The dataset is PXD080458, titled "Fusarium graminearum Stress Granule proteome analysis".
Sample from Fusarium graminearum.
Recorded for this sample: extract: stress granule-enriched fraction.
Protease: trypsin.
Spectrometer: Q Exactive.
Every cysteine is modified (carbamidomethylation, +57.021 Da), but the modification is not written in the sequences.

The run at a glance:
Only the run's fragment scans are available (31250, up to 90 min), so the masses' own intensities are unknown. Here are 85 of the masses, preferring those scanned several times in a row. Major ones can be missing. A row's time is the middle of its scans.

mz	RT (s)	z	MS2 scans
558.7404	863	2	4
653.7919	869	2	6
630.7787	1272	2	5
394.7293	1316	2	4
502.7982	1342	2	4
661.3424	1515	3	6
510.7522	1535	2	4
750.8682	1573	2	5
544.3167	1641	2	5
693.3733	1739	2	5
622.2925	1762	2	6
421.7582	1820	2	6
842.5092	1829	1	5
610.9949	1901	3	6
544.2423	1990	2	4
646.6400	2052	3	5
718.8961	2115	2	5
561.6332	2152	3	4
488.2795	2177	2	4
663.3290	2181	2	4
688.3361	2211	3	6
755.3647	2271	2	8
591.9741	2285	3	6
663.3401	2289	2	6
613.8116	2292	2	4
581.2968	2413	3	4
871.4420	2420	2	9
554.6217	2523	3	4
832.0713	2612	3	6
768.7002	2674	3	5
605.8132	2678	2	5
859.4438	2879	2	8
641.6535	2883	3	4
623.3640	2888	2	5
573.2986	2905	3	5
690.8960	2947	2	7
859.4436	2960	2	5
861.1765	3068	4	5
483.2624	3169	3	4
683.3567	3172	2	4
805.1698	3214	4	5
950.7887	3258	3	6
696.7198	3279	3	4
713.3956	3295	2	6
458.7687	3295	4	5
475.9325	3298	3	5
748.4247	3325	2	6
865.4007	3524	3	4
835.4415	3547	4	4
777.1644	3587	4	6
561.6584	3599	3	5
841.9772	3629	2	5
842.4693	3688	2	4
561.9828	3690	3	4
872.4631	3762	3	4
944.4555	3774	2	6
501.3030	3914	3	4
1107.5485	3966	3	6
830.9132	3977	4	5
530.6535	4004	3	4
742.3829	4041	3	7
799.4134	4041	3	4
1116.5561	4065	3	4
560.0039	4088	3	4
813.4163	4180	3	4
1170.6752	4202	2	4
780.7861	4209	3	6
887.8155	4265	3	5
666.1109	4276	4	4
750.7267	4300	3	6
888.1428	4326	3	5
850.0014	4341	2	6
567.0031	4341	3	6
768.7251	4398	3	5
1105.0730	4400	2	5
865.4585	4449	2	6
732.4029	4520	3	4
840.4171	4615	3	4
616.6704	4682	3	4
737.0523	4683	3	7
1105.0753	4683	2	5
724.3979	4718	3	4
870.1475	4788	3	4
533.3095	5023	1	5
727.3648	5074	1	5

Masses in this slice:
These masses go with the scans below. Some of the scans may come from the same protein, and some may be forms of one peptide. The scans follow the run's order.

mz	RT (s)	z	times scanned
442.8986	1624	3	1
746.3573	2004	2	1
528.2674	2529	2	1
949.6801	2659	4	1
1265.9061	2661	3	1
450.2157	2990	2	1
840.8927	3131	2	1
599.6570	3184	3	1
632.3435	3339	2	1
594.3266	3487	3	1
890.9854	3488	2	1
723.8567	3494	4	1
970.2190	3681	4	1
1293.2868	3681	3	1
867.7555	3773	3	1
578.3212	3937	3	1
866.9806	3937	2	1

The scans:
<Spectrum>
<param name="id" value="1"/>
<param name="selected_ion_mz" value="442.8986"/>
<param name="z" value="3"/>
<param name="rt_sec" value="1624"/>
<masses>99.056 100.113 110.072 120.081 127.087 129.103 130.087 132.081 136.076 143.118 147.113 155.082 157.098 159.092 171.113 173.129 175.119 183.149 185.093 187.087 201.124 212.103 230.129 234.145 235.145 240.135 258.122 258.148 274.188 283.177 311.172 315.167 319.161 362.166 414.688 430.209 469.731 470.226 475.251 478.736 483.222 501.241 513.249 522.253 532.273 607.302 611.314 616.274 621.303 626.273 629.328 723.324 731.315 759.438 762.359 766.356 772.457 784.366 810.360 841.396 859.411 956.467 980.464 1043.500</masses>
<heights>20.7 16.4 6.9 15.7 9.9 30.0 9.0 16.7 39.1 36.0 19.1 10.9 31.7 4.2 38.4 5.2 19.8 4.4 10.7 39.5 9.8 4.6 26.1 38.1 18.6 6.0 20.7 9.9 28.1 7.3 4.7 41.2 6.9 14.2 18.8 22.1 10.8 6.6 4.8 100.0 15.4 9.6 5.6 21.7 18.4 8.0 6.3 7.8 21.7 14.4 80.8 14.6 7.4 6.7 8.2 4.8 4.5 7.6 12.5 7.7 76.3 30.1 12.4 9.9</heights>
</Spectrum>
Peak annotations: y1 +K at 147.113 | y2 +S at 234.145 | y6 at 762.359 | y7 +P at 859.411 | y7 2+ at 430.209 | y8 +P at 956.467 | y8 2+ at 478.736 | y9 +S at 1043.500 | y9 2+ at 522.253 | y11 2+ +GL at 607.302 | b2 +LG at 171.113 | y1-H2O at 129.103 | y1-NH3 at 130.087 | y7-H2O at 841.396 | y8-H2O 2+ at 469.731 | y8-NH3 2+ at 470.226 | y9-H2O 2+ at 513.249 | a2 at 143.118 | internal GLS-H2O at 240.135 | internal GLS at 258.148 | internal PCRPD at 626.273 | internal PPCRPD at 723.324
Candidate: LGLSPPCRPDSK
Confidence in the match: 99%
Lower-ranked matches: none in contention

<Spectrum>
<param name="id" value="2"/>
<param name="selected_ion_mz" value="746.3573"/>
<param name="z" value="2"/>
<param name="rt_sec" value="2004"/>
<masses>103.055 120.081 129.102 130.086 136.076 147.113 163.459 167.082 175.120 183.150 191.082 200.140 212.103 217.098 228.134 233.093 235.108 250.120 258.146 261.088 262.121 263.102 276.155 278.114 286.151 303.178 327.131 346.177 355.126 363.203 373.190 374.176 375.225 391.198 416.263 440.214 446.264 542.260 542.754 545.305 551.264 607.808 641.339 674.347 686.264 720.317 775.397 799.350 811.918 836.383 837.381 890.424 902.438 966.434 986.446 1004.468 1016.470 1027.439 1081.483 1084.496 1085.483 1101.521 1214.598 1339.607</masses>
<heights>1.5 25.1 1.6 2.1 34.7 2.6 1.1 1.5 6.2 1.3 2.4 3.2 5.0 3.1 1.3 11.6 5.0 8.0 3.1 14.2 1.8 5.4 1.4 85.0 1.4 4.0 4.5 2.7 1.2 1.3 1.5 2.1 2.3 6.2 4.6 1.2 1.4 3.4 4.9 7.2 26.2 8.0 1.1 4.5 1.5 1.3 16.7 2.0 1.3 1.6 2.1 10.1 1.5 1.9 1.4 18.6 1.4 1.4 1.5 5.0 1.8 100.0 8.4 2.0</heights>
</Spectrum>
Peak annotations: y1 +R at 175.120 | y2 +Q at 303.178 | y3 +L at 416.263 | y4 +E at 545.305 | y5 +E at 674.347 | y6 +T at 775.397 | y7 +D at 890.424 | y8 +N at 1004.468 | y9 +P at 1101.521 | y9 2+ at 551.264 | y10 +L at 1214.598 | y10 2+ at 607.808 | b2 +YN at 278.114 | b3 +L at 391.198 | y2-NH3 at 286.151 | y9-NH3 at 1084.496 | y9-H2O 2+ at 542.260 | y9-NH3 2+ at 542.754 | b2-NH3 at 261.088 | b3-H2O at 373.190 | b3-NH3 at 374.176 | a2 at 250.120 | a3 at 363.203 | internal NL-CO at 200.140 | internal PN at 212.103 | internal NL at 228.134 | internal PND at 327.131 | internal LPND at 440.214 | internal PNDTEE at 686.264 | Imm-Y at 136.076
Candidate: YNLPNDTEELQR
Confidence in the match: 99%
Lower-ranked matches: none in contention

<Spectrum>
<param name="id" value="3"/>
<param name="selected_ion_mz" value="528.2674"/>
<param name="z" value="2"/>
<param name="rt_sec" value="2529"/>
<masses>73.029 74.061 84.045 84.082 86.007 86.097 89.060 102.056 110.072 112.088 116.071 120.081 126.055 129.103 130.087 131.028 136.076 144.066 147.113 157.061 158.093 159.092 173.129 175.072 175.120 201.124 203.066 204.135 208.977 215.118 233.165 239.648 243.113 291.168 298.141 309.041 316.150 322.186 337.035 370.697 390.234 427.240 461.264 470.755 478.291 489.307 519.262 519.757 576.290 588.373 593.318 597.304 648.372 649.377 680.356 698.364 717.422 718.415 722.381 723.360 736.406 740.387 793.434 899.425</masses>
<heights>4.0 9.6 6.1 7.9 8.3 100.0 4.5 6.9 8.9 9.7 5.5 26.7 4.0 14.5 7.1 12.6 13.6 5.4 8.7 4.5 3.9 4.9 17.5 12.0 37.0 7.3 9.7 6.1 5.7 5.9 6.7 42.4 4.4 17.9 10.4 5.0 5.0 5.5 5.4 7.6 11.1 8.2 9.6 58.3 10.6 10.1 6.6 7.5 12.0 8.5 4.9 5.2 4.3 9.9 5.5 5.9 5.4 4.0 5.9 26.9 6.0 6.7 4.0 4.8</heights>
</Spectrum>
Peak annotations: y1 +R at 175.120 | y3 +FR at 478.291 | y4 +D at 593.318 | y5 +F at 740.387 | y5 2+ at 370.697 | y6 2+ +I at 427.240 | y7 2+ +S at 470.755 | b2 +DS at 203.066 | b3 +I at 316.150 | y1-NH3 at 158.093 | y3-NH3 at 461.264 | y4-NH3 at 576.290 | y5-H2O at 722.381 | y5-NH3 at 723.360 | b3-H2O at 298.141 | a2 at 175.072 | precursor-H2O 2+ at 519.262 | precursor-NH3 2+ at 519.757 | internal SI-CO at 173.129 | internal SI at 201.124 | Imm-L/I at 86.097 | Imm-R-NH3 at 112.088 | Imm-F at 120.081
Candidate: DSIFDFRR
Confidence in the match: 99%
Lower-ranked matches: none in contention

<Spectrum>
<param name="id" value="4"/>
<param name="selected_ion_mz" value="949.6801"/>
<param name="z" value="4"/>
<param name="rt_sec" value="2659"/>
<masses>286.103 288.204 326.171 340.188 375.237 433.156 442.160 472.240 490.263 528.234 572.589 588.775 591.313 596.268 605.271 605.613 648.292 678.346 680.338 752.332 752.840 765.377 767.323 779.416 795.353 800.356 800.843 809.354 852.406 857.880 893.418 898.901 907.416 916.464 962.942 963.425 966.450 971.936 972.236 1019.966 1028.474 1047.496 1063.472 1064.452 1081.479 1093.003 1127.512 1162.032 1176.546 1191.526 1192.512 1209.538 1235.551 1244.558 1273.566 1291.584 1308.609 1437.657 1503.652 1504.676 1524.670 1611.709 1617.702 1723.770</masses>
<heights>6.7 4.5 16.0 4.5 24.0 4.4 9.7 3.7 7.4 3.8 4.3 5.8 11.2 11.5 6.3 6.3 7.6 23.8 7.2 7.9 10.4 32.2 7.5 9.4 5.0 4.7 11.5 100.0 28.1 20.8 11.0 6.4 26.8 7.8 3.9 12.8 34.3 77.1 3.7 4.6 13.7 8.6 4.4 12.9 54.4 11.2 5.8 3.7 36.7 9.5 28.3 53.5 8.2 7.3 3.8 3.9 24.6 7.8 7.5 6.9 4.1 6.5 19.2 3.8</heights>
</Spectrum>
Peak annotations: y2 +LR at 288.204 | y3 +S at 375.237 | y4 +D at 490.263 | y5 +T at 591.313 | y6 +S at 678.346 | y7 +S at 765.377 | y8 +S at 852.406 | y9 +N at 966.450 | y10 +D at 1081.479 | y11 +Q at 1209.538 | y11 2+ at 605.271 | y12 +V at 1308.609 | y13 +E at 1437.657 | y14 +S at 1524.670 | y15 +S at 1611.709 | b4 at 472.240 | b6 +AH at 680.338 | b8 +VH at 916.464 | b9 +M at 1047.496 | b10 +E at 1176.546 | b10 2+ at 588.775 | b13 +PDD at 1503.652 | b13 2+ at 752.332 | b14 +N at 1617.702 | b14 2+ at 809.354 | b15 2+ +P at 857.880 | b16 2+ +V at 907.416 | b17 2+ +E at 971.936 | b17 3+ at 648.292 | b18 2+ +I at 1028.474 | b19 2+ +E at 1093.003 | b22 2+ +SSE at 1244.558 | y10-H2O at 1063.472 | y10-NH3 at 1064.452 | y11-H2O at 1191.526 | y11-NH3 at 1192.512 | y11-H2O 2+ at 596.268 | y12-NH3 at 1291.584 | b3-H2O at 340.188 | b14-H2O 2+ at 800.356 | b14-NH3 2+ at 800.843 | b16-NH3 2+ at 898.901 | b17-NH3 2+ at 963.425 | b18-NH3 2+ at 1019.966 | b20-H2O 2+ at 1127.512 | b22-H2O 2+ at 1235.551 | internal PVE at 326.171 | internal ESSE at 433.156 | internal PDDN at 442.160 | b13 2+ isotope at 752.840
Candidate: [Acetyl]-TTINAHVHMEPDDNPVEIESSEVQDNSSSTDSLR
Confidence in the match: 99%
Lower-ranked matches: none in contention

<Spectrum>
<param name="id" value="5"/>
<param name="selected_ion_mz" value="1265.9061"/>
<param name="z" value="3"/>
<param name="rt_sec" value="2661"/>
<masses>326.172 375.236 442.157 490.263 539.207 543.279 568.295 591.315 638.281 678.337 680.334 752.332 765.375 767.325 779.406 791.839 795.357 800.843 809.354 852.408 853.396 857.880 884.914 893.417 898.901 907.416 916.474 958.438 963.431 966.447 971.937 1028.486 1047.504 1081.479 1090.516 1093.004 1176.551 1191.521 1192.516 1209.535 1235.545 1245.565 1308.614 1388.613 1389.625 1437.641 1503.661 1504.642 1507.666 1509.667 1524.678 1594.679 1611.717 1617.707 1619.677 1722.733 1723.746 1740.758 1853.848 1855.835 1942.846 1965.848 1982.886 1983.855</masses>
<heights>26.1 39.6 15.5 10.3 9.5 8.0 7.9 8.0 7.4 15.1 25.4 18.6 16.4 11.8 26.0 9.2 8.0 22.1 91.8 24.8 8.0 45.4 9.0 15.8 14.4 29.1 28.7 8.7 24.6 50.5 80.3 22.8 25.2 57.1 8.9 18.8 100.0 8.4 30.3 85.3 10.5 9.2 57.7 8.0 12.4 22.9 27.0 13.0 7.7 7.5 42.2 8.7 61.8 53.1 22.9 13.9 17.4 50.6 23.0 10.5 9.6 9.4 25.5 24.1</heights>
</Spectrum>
Same neutral mass as scan 4, in a different charge state and at about the same time. Recurring here: that scan's y8, y9, y10, y11, y12, y13, y14 and y15.
Peak annotations: y3 +SLR at 375.236 | y4 +D at 490.263 | y5 +T at 591.315 | y6 +S at 678.337 | y7 +S at 765.375 | y8 +S at 852.408 | y9 +N at 966.447 | y10 +D at 1081.479 | y11 +Q at 1209.535 | y12 +V at 1308.614 | y13 +E at 1437.641 | y14 +S at 1524.678 | y15 +S at 1611.717 | y16 +E at 1740.758 | y17 +I at 1853.848 | y18 +E at 1982.886 | b5 at 543.279 | b6 +H at 680.334 | b7 +V at 779.406 | b8 +H at 916.474 | b9 +M at 1047.504 | b10 +E at 1176.551 | b12 +PD at 1388.613 | b13 +D at 1503.661 | b13 2+ at 752.332 | b14 +N at 1617.707 | b14 2+ at 809.354 | b15 2+ +P at 857.880 | b16 2+ +V at 907.416 | b17 +E at 1942.846 | b17 2+ at 971.937 | b18 2+ +I at 1028.486 | b19 2+ +E at 1093.004 | y11-H2O at 1191.521 | y11-NH3 at 1192.516 | y14-NH3 at 1507.666 | y15-NH3 at 1594.679 | y16-H2O at 1722.733 | y16-NH3 at 1723.746 | y18-NH3 at 1965.848 | b14-NH3 2+ at 800.843 | b16-NH3 2+ at 898.901 | b17-NH3 2+ at 963.431 | b22-H2O 2+ at 1235.545 | internal PVE at 326.172 | internal PDDN at 442.157 | internal PDDNPV at 638.281 | b12 isotope at 1389.625
Candidate: [Acetyl]-TTINAHVHMEPDDNPVEIESSEVQDNSSSTDSLR
Confidence in the match: 99%
Lower-ranked matches: none in contention

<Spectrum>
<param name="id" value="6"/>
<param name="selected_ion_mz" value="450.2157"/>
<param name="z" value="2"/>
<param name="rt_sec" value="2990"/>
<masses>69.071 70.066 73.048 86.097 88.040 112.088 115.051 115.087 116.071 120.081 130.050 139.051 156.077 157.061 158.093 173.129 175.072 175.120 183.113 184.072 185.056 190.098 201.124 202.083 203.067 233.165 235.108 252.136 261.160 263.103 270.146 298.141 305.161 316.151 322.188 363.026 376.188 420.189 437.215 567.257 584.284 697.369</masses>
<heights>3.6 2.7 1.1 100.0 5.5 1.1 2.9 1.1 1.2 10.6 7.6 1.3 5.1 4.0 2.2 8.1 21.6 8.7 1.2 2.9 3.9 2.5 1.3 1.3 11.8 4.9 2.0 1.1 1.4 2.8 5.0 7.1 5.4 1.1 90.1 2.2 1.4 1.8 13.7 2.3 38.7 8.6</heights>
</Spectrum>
Compared with scan 3, this peptide measures about 156.10 Da lighter. Recurring here: that scan's b2, b3 and y1. Moved by the same mass: scan 3's y3 to 322.188 (y2 here), y4 to 437.215 (y3 here), y5 to 584.284 (y4 here).
Peak annotations: y1 +R at 175.120 | y2 +F at 322.188 | y3 +D at 437.215 | y4 +F at 584.284 | y5 +I at 697.369 | b2 +DS at 203.067 | b3 +I at 316.151 | y1-NH3 at 158.093 | y2-NH3 at 305.161 | y3-NH3 at 420.189 | y4-NH3 at 567.257 | b2-H2O at 185.056 | b3-H2O at 298.141 | a1 at 88.040 | a2 at 175.072 | internal SI-CO at 173.129 | internal SI-H2O at 183.113 | internal SI at 201.124 | internal IF-CO at 233.165 | internal FD-CO at 235.108 | internal IF at 261.160 | internal FD at 263.103 | internal IFD at 376.188 | Imm-L/I at 86.097 | Imm-R-NH3 at 112.088 | Imm-F at 120.081
Candidate: DSIFDFR
Confidence in the match: 99%
Lower-ranked matches: none in contention

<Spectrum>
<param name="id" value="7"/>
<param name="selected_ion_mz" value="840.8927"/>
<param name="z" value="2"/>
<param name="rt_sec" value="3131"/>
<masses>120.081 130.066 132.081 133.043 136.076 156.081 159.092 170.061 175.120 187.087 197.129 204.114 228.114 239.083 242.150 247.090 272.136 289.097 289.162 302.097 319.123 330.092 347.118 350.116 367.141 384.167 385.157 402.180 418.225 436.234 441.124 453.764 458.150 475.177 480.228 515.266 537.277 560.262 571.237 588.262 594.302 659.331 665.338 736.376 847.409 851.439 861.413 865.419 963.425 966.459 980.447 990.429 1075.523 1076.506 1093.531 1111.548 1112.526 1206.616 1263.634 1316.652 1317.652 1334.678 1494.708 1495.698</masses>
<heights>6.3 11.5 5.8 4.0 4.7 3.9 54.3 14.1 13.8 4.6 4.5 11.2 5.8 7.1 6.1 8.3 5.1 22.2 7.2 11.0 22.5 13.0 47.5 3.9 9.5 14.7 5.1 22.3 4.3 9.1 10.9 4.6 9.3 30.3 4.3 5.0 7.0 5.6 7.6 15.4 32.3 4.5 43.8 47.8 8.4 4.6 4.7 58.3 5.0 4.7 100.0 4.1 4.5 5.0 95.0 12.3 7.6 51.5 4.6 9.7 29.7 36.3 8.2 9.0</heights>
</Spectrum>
Peak annotations: y1 +R at 175.120 | y2 +N at 289.162 | y3 +F at 436.234 | y4 +T at 537.277 | y5 +G at 594.302 | y6 +A at 665.338 | y7 +A at 736.376 | y8 +E at 865.419 | y9 +D at 980.447 | y10 +L at 1093.531 | y11 +L at 1206.616 | y12 +Q at 1334.678 | y13 +C at 1494.708 | b2 +WC at 347.118 | b3 +Q at 475.177 | b4 +L at 588.262 | y2-NH3 at 272.136 | y3-H2O at 418.225 | y8-H2O at 847.409 | y9-NH3 at 963.425 | y10-H2O at 1075.523 | y10-NH3 at 1076.506 | y12-NH3 at 1317.652 | y12-NH3 2+ at 659.331 | b3-NH3 at 458.150 | b4-NH3 at 571.237 | a2 at 319.123 | internal QL at 242.150 | internal CQ at 289.097 | internal CQL at 402.180 | internal CQLL at 515.266 | Imm-F at 120.081 | Imm-C(cam) at 133.043 | Imm-W at 159.092
Candidate: WCQLLDEAAGTFNR
Confidence in the match: 99%
Lower-ranked matches: none in contention

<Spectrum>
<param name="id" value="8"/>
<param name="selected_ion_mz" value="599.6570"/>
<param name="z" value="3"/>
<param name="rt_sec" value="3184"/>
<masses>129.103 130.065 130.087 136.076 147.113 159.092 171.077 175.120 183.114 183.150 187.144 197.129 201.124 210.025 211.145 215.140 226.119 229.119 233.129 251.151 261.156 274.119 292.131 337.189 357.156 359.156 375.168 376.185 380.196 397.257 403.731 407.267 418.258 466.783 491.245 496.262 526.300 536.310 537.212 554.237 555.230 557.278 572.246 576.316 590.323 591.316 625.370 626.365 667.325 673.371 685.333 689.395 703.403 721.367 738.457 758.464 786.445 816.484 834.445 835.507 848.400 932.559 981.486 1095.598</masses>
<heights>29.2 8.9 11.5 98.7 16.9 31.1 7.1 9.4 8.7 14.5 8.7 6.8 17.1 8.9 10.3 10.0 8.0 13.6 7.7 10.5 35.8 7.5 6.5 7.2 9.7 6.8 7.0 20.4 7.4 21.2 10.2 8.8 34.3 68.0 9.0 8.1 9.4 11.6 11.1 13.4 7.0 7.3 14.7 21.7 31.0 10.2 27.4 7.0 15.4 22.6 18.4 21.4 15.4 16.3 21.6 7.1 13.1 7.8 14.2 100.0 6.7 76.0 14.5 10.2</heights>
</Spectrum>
Peak annotations: y1 +K at 147.113 | y2 +N at 261.156 | y3 +D at 376.185 | y5 +TL at 590.323 | y6 +L at 703.403 | y7 +L at 816.484 | b2 +LD at 229.119 | b6 at 721.367 | b7 +L at 834.445 | b8 +M[Oxidation] at 981.486 | b8 2+ at 491.245 | y1-H2O at 129.103 | y1-NH3 at 130.087 | y3-NH3 at 359.156 | a2 at 201.124
Candidate: LDLQHNLM[Oxidation]LLTLDNK
Confidence in the match: 99%
Lower-ranked matches: none in contention
Probable second peptide in the scan: QSWTSIYPPLVEHLK, charge 3, m/z 599.99; its peaks: y3 at 397.257 | y4 at 526.300 | y5 at 625.370 | y6 at 738.457 | y7 at 835.507 | y8 at 932.559

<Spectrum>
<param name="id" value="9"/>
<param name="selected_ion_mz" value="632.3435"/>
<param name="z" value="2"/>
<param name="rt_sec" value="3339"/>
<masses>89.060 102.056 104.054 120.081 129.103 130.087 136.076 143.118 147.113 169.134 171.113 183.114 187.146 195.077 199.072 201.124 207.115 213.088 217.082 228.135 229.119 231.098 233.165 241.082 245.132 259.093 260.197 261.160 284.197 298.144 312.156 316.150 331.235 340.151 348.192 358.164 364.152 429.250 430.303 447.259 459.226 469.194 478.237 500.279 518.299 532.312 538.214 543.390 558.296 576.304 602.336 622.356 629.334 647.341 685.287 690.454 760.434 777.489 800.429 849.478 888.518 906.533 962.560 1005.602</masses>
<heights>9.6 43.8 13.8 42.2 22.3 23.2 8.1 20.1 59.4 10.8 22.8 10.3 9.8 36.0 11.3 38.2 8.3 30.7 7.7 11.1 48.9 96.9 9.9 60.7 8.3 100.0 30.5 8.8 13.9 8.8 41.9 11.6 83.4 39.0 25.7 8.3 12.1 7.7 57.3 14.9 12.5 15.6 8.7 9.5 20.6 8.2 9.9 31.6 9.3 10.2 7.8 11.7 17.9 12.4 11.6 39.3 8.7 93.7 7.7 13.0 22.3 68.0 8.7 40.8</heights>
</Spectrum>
Peak annotations: y1 +K at 147.113 | y2 +L at 260.197 | y3 +A at 331.235 | y4 +V at 430.303 | y5 +L at 543.390 | y6 +F at 690.454 | y7 +S at 777.489 | y8 +E at 906.533 | y9 +V at 1005.602 | b2 +EE at 259.093 | b3 +V at 358.164 | y1-H2O at 129.103 | y1-NH3 at 130.087 | y8-H2O at 888.518 | b2-H2O at 241.082 | b3-H2O at 340.151 | b4-H2O at 469.194 | a1 at 102.056 | a2 at 231.098 | internal VA-CO at 143.118 | internal VA at 171.113 | internal ES-H2O at 199.072 | internal EV-CO at 201.124 | internal ES at 217.082 | internal EV at 229.119 | internal FL-CO at 233.165 | internal FL at 261.160 | internal LVA at 284.197 | internal VES at 316.150 | internal SFL at 348.192 | internal ESF at 364.152 | internal SFLV at 447.259 | Imm-F at 120.081
Candidate: EEVESFLVALK
Confidence in the match: 99%
Lower-ranked matches: none in contention

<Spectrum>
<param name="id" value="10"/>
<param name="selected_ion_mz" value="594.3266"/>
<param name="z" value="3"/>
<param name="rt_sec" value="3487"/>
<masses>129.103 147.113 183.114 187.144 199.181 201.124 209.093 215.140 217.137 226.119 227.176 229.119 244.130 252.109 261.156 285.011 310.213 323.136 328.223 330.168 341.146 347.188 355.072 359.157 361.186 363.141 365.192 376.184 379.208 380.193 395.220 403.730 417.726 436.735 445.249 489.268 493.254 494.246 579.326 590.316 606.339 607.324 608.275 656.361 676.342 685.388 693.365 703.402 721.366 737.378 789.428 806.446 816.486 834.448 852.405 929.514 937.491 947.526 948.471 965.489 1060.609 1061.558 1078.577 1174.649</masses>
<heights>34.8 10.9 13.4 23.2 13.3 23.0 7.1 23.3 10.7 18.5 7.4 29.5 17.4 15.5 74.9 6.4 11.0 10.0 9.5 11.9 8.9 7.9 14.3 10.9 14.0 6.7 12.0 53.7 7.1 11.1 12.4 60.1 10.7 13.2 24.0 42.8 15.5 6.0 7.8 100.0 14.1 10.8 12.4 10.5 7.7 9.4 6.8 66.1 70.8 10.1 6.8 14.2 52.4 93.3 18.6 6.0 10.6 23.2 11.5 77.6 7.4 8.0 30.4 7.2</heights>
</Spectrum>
Against scan 8, the neutral mass is about 15.99 Da lighter. The peaks in common include that scan's b6, b7, y1, y2, y3, y5, y6 and y7. Moved by the same mass: that scan's b8 to 965.489.
Peak annotations: y1 +K at 147.113 | y2 +N at 261.156 | y3 +D at 376.184 | y4 +L at 489.268 | y5 +T at 590.316 | y6 +L at 703.402 | y7 +L at 816.486 | y8 +M at 947.526 | y9 +L at 1060.609 | y10 +N at 1174.649 | y11 2+ +H at 656.361 | b2 +LD at 229.119 | b5 +LQH at 607.324 | b6 +N at 721.366 | b6 2+ at 361.186 | b7 +L at 834.448 | b7 2+ at 417.726 | b8 +M at 965.489 | b9 +L at 1078.577 | y1-H2O at 129.103 | y2-NH3 at 244.130 | y3-NH3 at 359.157 | y6-H2O at 685.388 | y8-H2O at 929.514 | b8-NH3 at 948.471 | a2 at 201.124 | a5 at 579.326 | a6 at 693.365 | a8 at 937.491 | internal LT-CO at 187.144 | internal LL-CO at 199.181 | internal LT at 215.140 | internal LL at 227.176 | internal HN at 252.109 | internal LLT-H2O at 310.213 | internal LLT at 328.223 | internal TLD at 330.168 | internal HNL at 365.192 | internal LQH at 379.208 | internal LQHN at 493.254
Candidate: LDLQHNLMLLTLDNK
Confidence in the match: 99%
Lower-ranked matches: none in contention

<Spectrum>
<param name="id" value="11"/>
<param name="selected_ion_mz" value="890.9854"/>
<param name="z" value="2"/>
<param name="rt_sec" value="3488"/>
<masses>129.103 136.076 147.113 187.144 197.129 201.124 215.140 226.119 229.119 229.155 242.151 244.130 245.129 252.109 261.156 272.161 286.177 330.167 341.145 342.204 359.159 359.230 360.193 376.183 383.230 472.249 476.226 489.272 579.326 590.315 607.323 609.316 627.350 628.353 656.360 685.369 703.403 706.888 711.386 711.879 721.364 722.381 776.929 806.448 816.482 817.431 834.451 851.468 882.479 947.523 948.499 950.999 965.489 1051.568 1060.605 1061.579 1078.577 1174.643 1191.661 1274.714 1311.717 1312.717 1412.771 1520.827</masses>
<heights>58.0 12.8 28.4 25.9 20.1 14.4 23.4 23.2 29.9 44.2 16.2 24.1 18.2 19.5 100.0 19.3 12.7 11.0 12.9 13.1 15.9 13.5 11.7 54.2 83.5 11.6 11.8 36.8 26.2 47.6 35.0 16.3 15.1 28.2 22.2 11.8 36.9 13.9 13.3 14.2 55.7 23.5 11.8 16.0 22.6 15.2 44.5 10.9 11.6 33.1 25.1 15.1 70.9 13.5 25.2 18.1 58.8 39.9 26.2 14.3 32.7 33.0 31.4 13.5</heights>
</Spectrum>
Same neutral mass as scan 10, at another charge and at about the same time. Shared peaks include scan 10's y4, y5, y6, y7, y8, y9, y10 and y11 2+.
Peak annotations: y1 +K at 147.113 | y2 +N at 261.156 | y3 +D at 376.183 | y4 +L at 489.272 | y5 +T at 590.315 | y6 +L at 703.403 | y7 +L at 816.482 | y8 +M at 947.523 | y9 +L at 1060.605 | y10 +N at 1174.643 | y11 +H at 1311.717 | y11 2+ at 656.360 | y13 2+ +LQ at 776.929 | b2 +LD at 229.119 | b3 +L at 342.204 | b5 +QH at 607.323 | b6 +N at 721.364 | b7 +L at 834.451 | b8 +M at 965.489 | b9 +L at 1078.577 | b10 +L at 1191.661 | b13 +TLD at 1520.827 | y1-H2O at 129.103 | y2-NH3 at 244.130 | y3-NH3 at 359.159 | y10-NH3 2+ at 579.326 | y12-H2O 2+ at 711.386 | y12-NH3 2+ at 711.879 | b7-NH3 at 817.431 | b11-H2O at 1274.714 | a2 at 201.124 | precursor-NH3 2+ at 882.479 | internal LT-CO at 187.144 | internal LT-H2O at 197.129 | internal LT at 215.140 | internal LQ at 242.151 | internal HN at 252.109 | internal TLD at 330.167 | y11 isotope at 1312.717
Candidate: LDLQHNLMLLTLDNK
Confidence in the match: 99%
Lower-ranked matches: none in contention

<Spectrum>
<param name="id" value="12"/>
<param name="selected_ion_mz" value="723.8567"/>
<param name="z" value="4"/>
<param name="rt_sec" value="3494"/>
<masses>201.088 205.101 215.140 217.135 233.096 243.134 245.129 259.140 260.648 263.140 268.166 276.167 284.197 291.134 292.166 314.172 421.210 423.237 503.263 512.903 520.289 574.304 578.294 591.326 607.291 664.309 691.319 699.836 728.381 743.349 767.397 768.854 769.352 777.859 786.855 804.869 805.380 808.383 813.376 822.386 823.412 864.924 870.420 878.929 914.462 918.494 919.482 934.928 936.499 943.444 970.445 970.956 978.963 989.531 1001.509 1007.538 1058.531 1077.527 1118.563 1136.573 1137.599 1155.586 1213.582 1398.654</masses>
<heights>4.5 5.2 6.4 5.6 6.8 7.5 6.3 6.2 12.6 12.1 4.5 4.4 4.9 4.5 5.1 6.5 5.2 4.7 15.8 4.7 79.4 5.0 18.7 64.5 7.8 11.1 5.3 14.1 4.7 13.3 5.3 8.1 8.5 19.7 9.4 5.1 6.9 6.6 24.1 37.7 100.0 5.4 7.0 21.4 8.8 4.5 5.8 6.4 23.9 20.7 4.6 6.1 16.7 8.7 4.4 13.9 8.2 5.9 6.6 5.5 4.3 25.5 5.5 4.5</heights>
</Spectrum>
Peak annotations: y2 +TR at 276.167 | y3 +F at 423.237 | y4 +P at 520.289 | y4 2+ at 260.648 | y5 +A at 591.326 | y7 +TM at 823.412 | y8 +L at 936.499 | y9 +A at 1007.538 | y10 +E at 1136.573 | b2 +YK at 292.166 | b3 +E at 421.210 | b6 +LGH at 728.381 | b7 +W at 914.462 | b10 +NNA at 1213.582 | b10 2+ at 607.291 | b11 2+ +N at 664.309 | b12 +A at 1398.654 | b12 2+ at 699.836 | b13 2+ +S at 743.349 | b14 2+ +S at 786.855 | b15 2+ +A at 822.386 | b16 2+ +L at 878.929 | b17 2+ +E at 943.444 | b18 2+ +A at 978.963 | y2-NH3 at 259.140 | y4-NH3 at 503.263 | y5-NH3 at 574.304 | y8-H2O at 918.494 | y8-NH3 at 919.482 | y9-H2O at 989.531 | y10-H2O at 1118.563 | b12-NH3 2+ at 691.319 | b14-H2O 2+ at 777.859 | b15-H2O 2+ at 813.376 | b16-NH3 2+ at 870.420 | b17-NH3 2+ at 934.928 | b18-NH3 2+ at 970.445 | b20-NH3 2+ at 1077.527 | internal EA at 201.088 | internal TM-CO at 205.101 | internal LT at 215.140 | internal PF-CO at 217.135 | internal TM at 233.096 | internal EL at 243.134 | internal PF at 245.129 | internal ALE at 314.172
Candidate: YKELGHWNNANASSALEALTMAPFTR
Confidence in the match: 99%
Lower-ranked matches: none in contention

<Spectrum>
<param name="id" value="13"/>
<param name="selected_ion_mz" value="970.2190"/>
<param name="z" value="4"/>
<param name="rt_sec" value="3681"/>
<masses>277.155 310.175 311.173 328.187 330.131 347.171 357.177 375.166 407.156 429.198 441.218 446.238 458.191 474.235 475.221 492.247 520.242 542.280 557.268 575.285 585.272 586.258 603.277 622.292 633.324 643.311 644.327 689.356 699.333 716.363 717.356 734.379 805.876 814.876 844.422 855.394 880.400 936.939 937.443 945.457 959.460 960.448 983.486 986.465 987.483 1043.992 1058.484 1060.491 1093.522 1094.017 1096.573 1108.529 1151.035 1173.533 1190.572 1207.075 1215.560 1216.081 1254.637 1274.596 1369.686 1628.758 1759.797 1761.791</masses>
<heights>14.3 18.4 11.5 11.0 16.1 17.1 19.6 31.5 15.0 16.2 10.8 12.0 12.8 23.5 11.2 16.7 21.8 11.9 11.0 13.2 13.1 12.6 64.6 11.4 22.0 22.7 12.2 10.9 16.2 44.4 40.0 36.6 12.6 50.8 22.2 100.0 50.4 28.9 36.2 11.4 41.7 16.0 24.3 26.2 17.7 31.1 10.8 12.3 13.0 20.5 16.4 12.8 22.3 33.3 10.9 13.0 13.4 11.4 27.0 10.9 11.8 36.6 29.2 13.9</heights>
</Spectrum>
Peak annotations: y2 +YK at 310.175 | y3 +M at 441.218 | y5 +TT at 643.311 | y7 +PD at 855.394 | y8 +K at 983.486 | y8 2+ at 492.247 | y9 +L at 1096.573 | y11 +GT at 1254.637 | y12 +D at 1369.686 | y15 +GSD at 1628.758 | y15 2+ at 814.876 | y16 +M at 1759.797 | y16 2+ at 880.400 | y17 2+ +I at 936.939 | y18 2+ +V at 986.465 | y19 2+ +D at 1043.992 | y20 2+ +V at 1093.522 | y21 2+ +D at 1151.035 | b2 +IY at 277.155 | b4 +EN at 520.242 | b5 +L at 633.324 | b6 +T at 734.379 | b9 +PGG at 945.457 | b10 +Y at 1108.529 | y15-H2O 2+ at 805.876 | b6-H2O at 716.363 | b6-NH3 at 717.356 | b11-NH3 at 1190.572 | internal DVI at 328.187 | internal DVD at 330.131 | internal ENL at 357.177 | internal PGGY at 375.166 | internal YEN at 407.156 | internal DVDV at 429.198 | internal QDVD at 458.191 | internal PGGYV at 474.235 | internal PGGYVE at 603.277 | y17 2+ isotope at 937.443 | y20 2+ isotope at 1094.017
Candidate: IYENLTPGGYVELQDVDVIMGSDDGTLKPDTTMYK
Confidence in the match: 99%
Lower-ranked matches: none in contention

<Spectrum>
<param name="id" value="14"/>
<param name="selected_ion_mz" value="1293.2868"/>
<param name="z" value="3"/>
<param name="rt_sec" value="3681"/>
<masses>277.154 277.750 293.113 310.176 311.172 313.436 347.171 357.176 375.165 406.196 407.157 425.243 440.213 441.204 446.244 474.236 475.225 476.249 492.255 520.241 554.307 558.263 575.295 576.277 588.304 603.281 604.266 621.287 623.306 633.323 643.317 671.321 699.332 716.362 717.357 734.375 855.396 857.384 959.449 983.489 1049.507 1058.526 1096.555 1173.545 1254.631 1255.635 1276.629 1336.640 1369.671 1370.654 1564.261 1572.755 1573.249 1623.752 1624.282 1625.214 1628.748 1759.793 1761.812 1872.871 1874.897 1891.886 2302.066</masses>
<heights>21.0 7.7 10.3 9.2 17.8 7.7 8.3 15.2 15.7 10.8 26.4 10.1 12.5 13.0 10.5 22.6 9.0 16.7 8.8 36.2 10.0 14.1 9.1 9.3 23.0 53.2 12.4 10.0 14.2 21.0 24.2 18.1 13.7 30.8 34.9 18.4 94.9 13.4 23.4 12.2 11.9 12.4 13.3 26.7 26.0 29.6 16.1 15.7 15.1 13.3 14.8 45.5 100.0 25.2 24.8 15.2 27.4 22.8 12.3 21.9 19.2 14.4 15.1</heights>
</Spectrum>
The same neutral mass as scan 13, in a different charge state and at about the same time. Recurring here: that scan's y7, y8, y8 2+, y9, y11, y12, y15 and y16.
Peak annotations: y2 +YK at 310.176 | y5 +TTM at 643.317 | y7 +PD at 855.396 | y8 +K at 983.489 | y8 2+ at 492.255 | y9 +L at 1096.555 | y11 +GT at 1254.631 | y12 +D at 1369.671 | y15 +GSD at 1628.748 | y16 +M at 1759.793 | y17 +I at 1872.871 | y29 2+ at 1572.755 | b2 +IY at 277.154 | b3 +E at 406.196 | b4 +N at 520.241 | b5 +L at 633.323 | b6 +T at 734.375 | b12 at 1336.640 | b6-H2O at 716.362 | b6-NH3 at 717.357 | internal ENL at 357.176 | internal PGGY at 375.165 | internal YEN at 407.157 | internal PGGYV at 474.236 | internal PGGYVE at 603.281 | y11 isotope at 1255.635 | y29 2+ isotope at 1573.249
Candidate: IYENLTPGGYVELQDVDVIMGSDDGTLKPDTTMYK
Confidence in the match: 90%
Lower-ranked matches: none in contention

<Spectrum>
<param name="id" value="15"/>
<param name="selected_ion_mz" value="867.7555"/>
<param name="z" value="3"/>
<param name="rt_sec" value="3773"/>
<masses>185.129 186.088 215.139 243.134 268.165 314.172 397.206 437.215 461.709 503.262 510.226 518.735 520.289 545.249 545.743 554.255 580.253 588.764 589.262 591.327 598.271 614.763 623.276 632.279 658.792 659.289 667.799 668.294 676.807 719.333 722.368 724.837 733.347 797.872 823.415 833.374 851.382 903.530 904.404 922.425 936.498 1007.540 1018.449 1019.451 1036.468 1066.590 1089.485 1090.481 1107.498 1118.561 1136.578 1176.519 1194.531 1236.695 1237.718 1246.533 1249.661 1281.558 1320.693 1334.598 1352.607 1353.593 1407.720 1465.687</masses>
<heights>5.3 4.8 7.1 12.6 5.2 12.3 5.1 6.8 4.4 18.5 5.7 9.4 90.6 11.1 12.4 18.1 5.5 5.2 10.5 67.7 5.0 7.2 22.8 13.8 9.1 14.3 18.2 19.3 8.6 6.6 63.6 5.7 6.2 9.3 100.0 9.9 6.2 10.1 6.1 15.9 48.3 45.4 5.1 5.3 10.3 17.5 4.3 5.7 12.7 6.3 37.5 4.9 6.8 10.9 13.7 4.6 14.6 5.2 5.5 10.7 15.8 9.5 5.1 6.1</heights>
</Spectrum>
Compared with scan 12, this peptide measures about 291.15 Da lighter. Shared peaks include that scan's y4, y5, y7, y8, y9 and y10. Moved by the same mass, divided by the ion's charge: scan 12's b10 to 922.425 (b8 here), b10 2+ to 461.709 (b8 2+ here), b11 2+ to 518.735 (b9 2+ here), b12 to 1107.498 (b10 here), b12 2+ to 554.255 (b10 2+ here).
Peak annotations: y4 at 520.289 | y5 +A at 591.327 | y6 +M at 722.368 | y7 +T at 823.415 | y8 +L at 936.498 | y9 +A at 1007.540 | y10 +E at 1136.578 | y11 +L at 1249.661 | y12 +A at 1320.693 | y13 +S at 1407.720 | b2 +EL at 243.134 | b4 +GH at 437.215 | b7 +WNN at 851.382 | b8 +A at 922.425 | b8 2+ at 461.709 | b9 +N at 1036.468 | b9 2+ at 518.735 | b10 +A at 1107.498 | b10 2+ at 554.255 | b11 +S at 1194.531 | b12 +S at 1281.558 | b13 +A at 1352.607 | b13 2+ at 676.807 | b14 +L at 1465.687 | b14 2+ at 733.347 | b15 2+ +E at 797.872 | y4-NH3 at 503.262 | y10-H2O at 1118.561 | b6-H2O at 719.333 | b8-H2O at 904.404 | b9-H2O at 1018.449 | b9-NH3 2+ at 510.226 | b10-H2O at 1089.485 | b10-NH3 at 1090.481 | b10-H2O 2+ at 545.249 | b10-NH3 2+ at 545.743 | b11-H2O at 1176.519 | b11-H2O 2+ at 588.764 | b11-NH3 2+ at 589.262 | b12-H2O 2+ at 632.279 | b13-H2O at 1334.598 | b13-H2O 2+ at 667.799 | b13-NH3 2+ at 668.294 | b14-NH3 2+ at 724.837 | a2 at 215.139 | internal AL at 185.129 | internal NA at 186.088 | internal ALE at 314.172 | b9-H2O isotope at 1019.451
Candidate: ELGHWNNANASSALEALTMAPFTR
Confidence in the match: 99%
Lower-ranked matches: none in contention

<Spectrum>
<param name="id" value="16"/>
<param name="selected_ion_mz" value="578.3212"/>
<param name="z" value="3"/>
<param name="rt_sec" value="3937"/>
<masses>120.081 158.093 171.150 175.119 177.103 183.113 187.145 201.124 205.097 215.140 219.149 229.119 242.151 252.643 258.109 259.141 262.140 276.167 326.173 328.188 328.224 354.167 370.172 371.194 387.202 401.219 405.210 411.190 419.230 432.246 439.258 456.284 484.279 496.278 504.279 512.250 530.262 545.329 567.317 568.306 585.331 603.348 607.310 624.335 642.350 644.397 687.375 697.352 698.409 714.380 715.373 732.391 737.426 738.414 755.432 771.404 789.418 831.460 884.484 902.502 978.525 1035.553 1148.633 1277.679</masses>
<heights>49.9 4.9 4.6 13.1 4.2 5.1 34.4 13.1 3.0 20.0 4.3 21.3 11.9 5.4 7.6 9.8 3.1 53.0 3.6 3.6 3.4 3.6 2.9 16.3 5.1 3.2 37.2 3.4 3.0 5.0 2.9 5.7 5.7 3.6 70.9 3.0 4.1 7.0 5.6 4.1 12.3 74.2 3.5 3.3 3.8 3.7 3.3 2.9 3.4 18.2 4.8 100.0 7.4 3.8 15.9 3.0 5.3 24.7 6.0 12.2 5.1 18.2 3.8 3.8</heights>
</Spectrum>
Peak annotations: y1 +R at 175.119 | y2 +T at 276.167 | y3 +E at 405.210 | y4 +V at 504.279 | y4 2+ at 252.643 | y5 +V at 603.348 | y6 +E at 732.391 | y7 +V at 831.460 | y8 +F at 978.525 | y9 +G at 1035.553 | y10 +I at 1148.633 | y11 +E at 1277.679 | b2 +TL at 215.140 | b3 +L at 328.224 | b4 +Q at 456.284 | b5 +E at 585.331 | b6 +I at 698.409 | b7 +G at 755.432 | b8 +F at 902.502 | y1-NH3 at 158.093 | y2-NH3 at 259.141 | y3-H2O at 387.202 | y6-H2O at 714.380 | b4-NH3 at 439.258 | b5-H2O at 567.317 | b7-H2O at 737.426 | b8-H2O at 884.484 | a2 at 187.145 | internal GF-CO at 177.103 | internal VE-CO at 201.124 | internal GF at 205.097 | internal VE at 229.119 | internal LQ at 242.151 | internal QE at 258.109 | internal VEV at 328.188 | internal LQE at 371.194 | internal LLQE at 484.279 | Imm-F at 120.081
Candidate: TLLQEIGFVEVVETR
Confidence in the match: 99%
Lower-ranked matches: none in contention

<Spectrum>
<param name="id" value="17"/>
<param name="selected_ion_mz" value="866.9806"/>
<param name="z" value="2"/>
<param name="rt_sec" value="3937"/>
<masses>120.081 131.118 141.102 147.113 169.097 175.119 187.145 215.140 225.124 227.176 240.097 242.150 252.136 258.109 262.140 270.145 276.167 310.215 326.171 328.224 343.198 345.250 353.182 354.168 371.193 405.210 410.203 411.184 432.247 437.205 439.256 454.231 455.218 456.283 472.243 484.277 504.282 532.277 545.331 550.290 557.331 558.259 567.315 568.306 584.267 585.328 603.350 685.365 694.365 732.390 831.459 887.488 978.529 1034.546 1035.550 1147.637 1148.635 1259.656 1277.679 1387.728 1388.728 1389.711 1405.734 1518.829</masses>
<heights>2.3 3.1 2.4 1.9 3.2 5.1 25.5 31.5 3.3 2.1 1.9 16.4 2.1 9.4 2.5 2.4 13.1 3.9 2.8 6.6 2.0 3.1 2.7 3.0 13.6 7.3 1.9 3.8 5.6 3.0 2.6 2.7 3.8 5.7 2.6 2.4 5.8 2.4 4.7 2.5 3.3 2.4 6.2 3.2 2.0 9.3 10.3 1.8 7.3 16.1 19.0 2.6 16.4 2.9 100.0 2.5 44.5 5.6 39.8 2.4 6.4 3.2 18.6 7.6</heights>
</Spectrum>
Same neutral mass as scan 16, in a different charge state and at about the same time. Shared peaks include scan 16's y4, y5, y6, y7, y8, y9, y10 and y11.
Peak annotations: y1 +R at 175.119 | y2 +T at 276.167 | y3 +E at 405.210 | y4 +V at 504.282 | y5 +V at 603.350 | y6 +E at 732.390 | y7 +V at 831.459 | y8 +F at 978.529 | y9 +G at 1035.550 | y10 +I at 1148.635 | y11 +E at 1277.679 | y12 +Q at 1405.734 | y13 +L at 1518.829 | b2 +TL at 215.140 | b3 +L at 328.224 | b4 +Q at 456.283 | b5 +E at 585.328 | y11-H2O at 1259.656 | y12-H2O at 1387.728 | y12-H2O 2+ at 694.365 | b3-H2O at 310.215 | b4-NH3 at 439.256 | b5-H2O at 567.315 | a2 at 187.145 | a5 at 557.331 | internal LL at 227.176 | internal QE-H2O at 240.097 | internal LQ at 242.150 | internal QE at 258.109 | internal LQE-H2O at 353.182 | internal LQE at 371.193 | internal LLQE at 484.277 | Imm-F at 120.081
Candidate: TLLQEIGFVEVVETR
Confidence in the match: 99%
Lower-ranked matches: none in contention

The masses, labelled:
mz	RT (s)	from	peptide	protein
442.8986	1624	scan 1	LGLSPPCRPDSK	Chromosome 3, complete genome (A0A098DX92)
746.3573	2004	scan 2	YNLPNDTEELQR	Chromosome 3, complete genome (A0A098DX92)
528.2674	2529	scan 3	DSIFDFRR	Chromosome 3, complete genome (A0A098DX92)
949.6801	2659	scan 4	[Acetyl]-TTINAHVHMEPDDNPVEIESSEVQDNSSSTDSLR	Chromosome 3, complete genome (A0A098DX92)
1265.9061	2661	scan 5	[Acetyl]-TTINAHVHMEPDDNPVEIESSEVQDNSSSTDSLR	Chromosome 3, complete genome (A0A098DX92)
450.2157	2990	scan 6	DSIFDFR	Chromosome 3, complete genome (A0A098DX92)
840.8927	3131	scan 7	WCQLLDEAAGTFNR	Chromosome 3, complete genome (A0A098DX92)
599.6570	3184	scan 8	LDLQHNLM[Oxidation]LLTLDNK	Chromosome 3, complete genome (A0A098DX92)
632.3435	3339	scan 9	EEVESFLVALK	Chromosome 3, complete genome (A0A098DX92)
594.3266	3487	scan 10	LDLQHNLMLLTLDNK	Chromosome 3, complete genome (A0A098DX92)
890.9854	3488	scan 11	LDLQHNLMLLTLDNK	Chromosome 3, complete genome (A0A098DX92)
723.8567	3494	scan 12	YKELGHWNNANASSALEALTMAPFTR	Chromosome 3, complete genome (A0A098DX92)
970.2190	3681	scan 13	IYENLTPGGYVELQDVDVIMGSDDGTLKPDTTMYK	Chromosome 3, complete genome (A0A098DX92)
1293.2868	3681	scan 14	IYENLTPGGYVELQDVDVIMGSDDGTLKPDTTMYK	Chromosome 3, complete genome (A0A098DX92)
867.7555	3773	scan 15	ELGHWNNANASSALEALTMAPFTR	Chromosome 3, complete genome (A0A098DX92)
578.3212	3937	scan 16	TLLQEIGFVEVVETR	Chromosome 3, complete genome (A0A098DX92)
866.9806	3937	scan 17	TLLQEIGFVEVVETR	Chromosome 3, complete genome (A0A098DX92)

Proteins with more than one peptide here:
- Scans 1, 2, 3, 4, 5, 6, 7, 8, 9, 10, 11, 12, 13, 14, 15, 16 and 17: 12 peptides of Chromosome 3, complete genome (FGRAMPH1_01T21797, A0A098DX92, Gibberella zeae). These scans cover residues 2-43, 57-95, 173-221, 231-245, 259-284 and 291-301 of its 325 residues.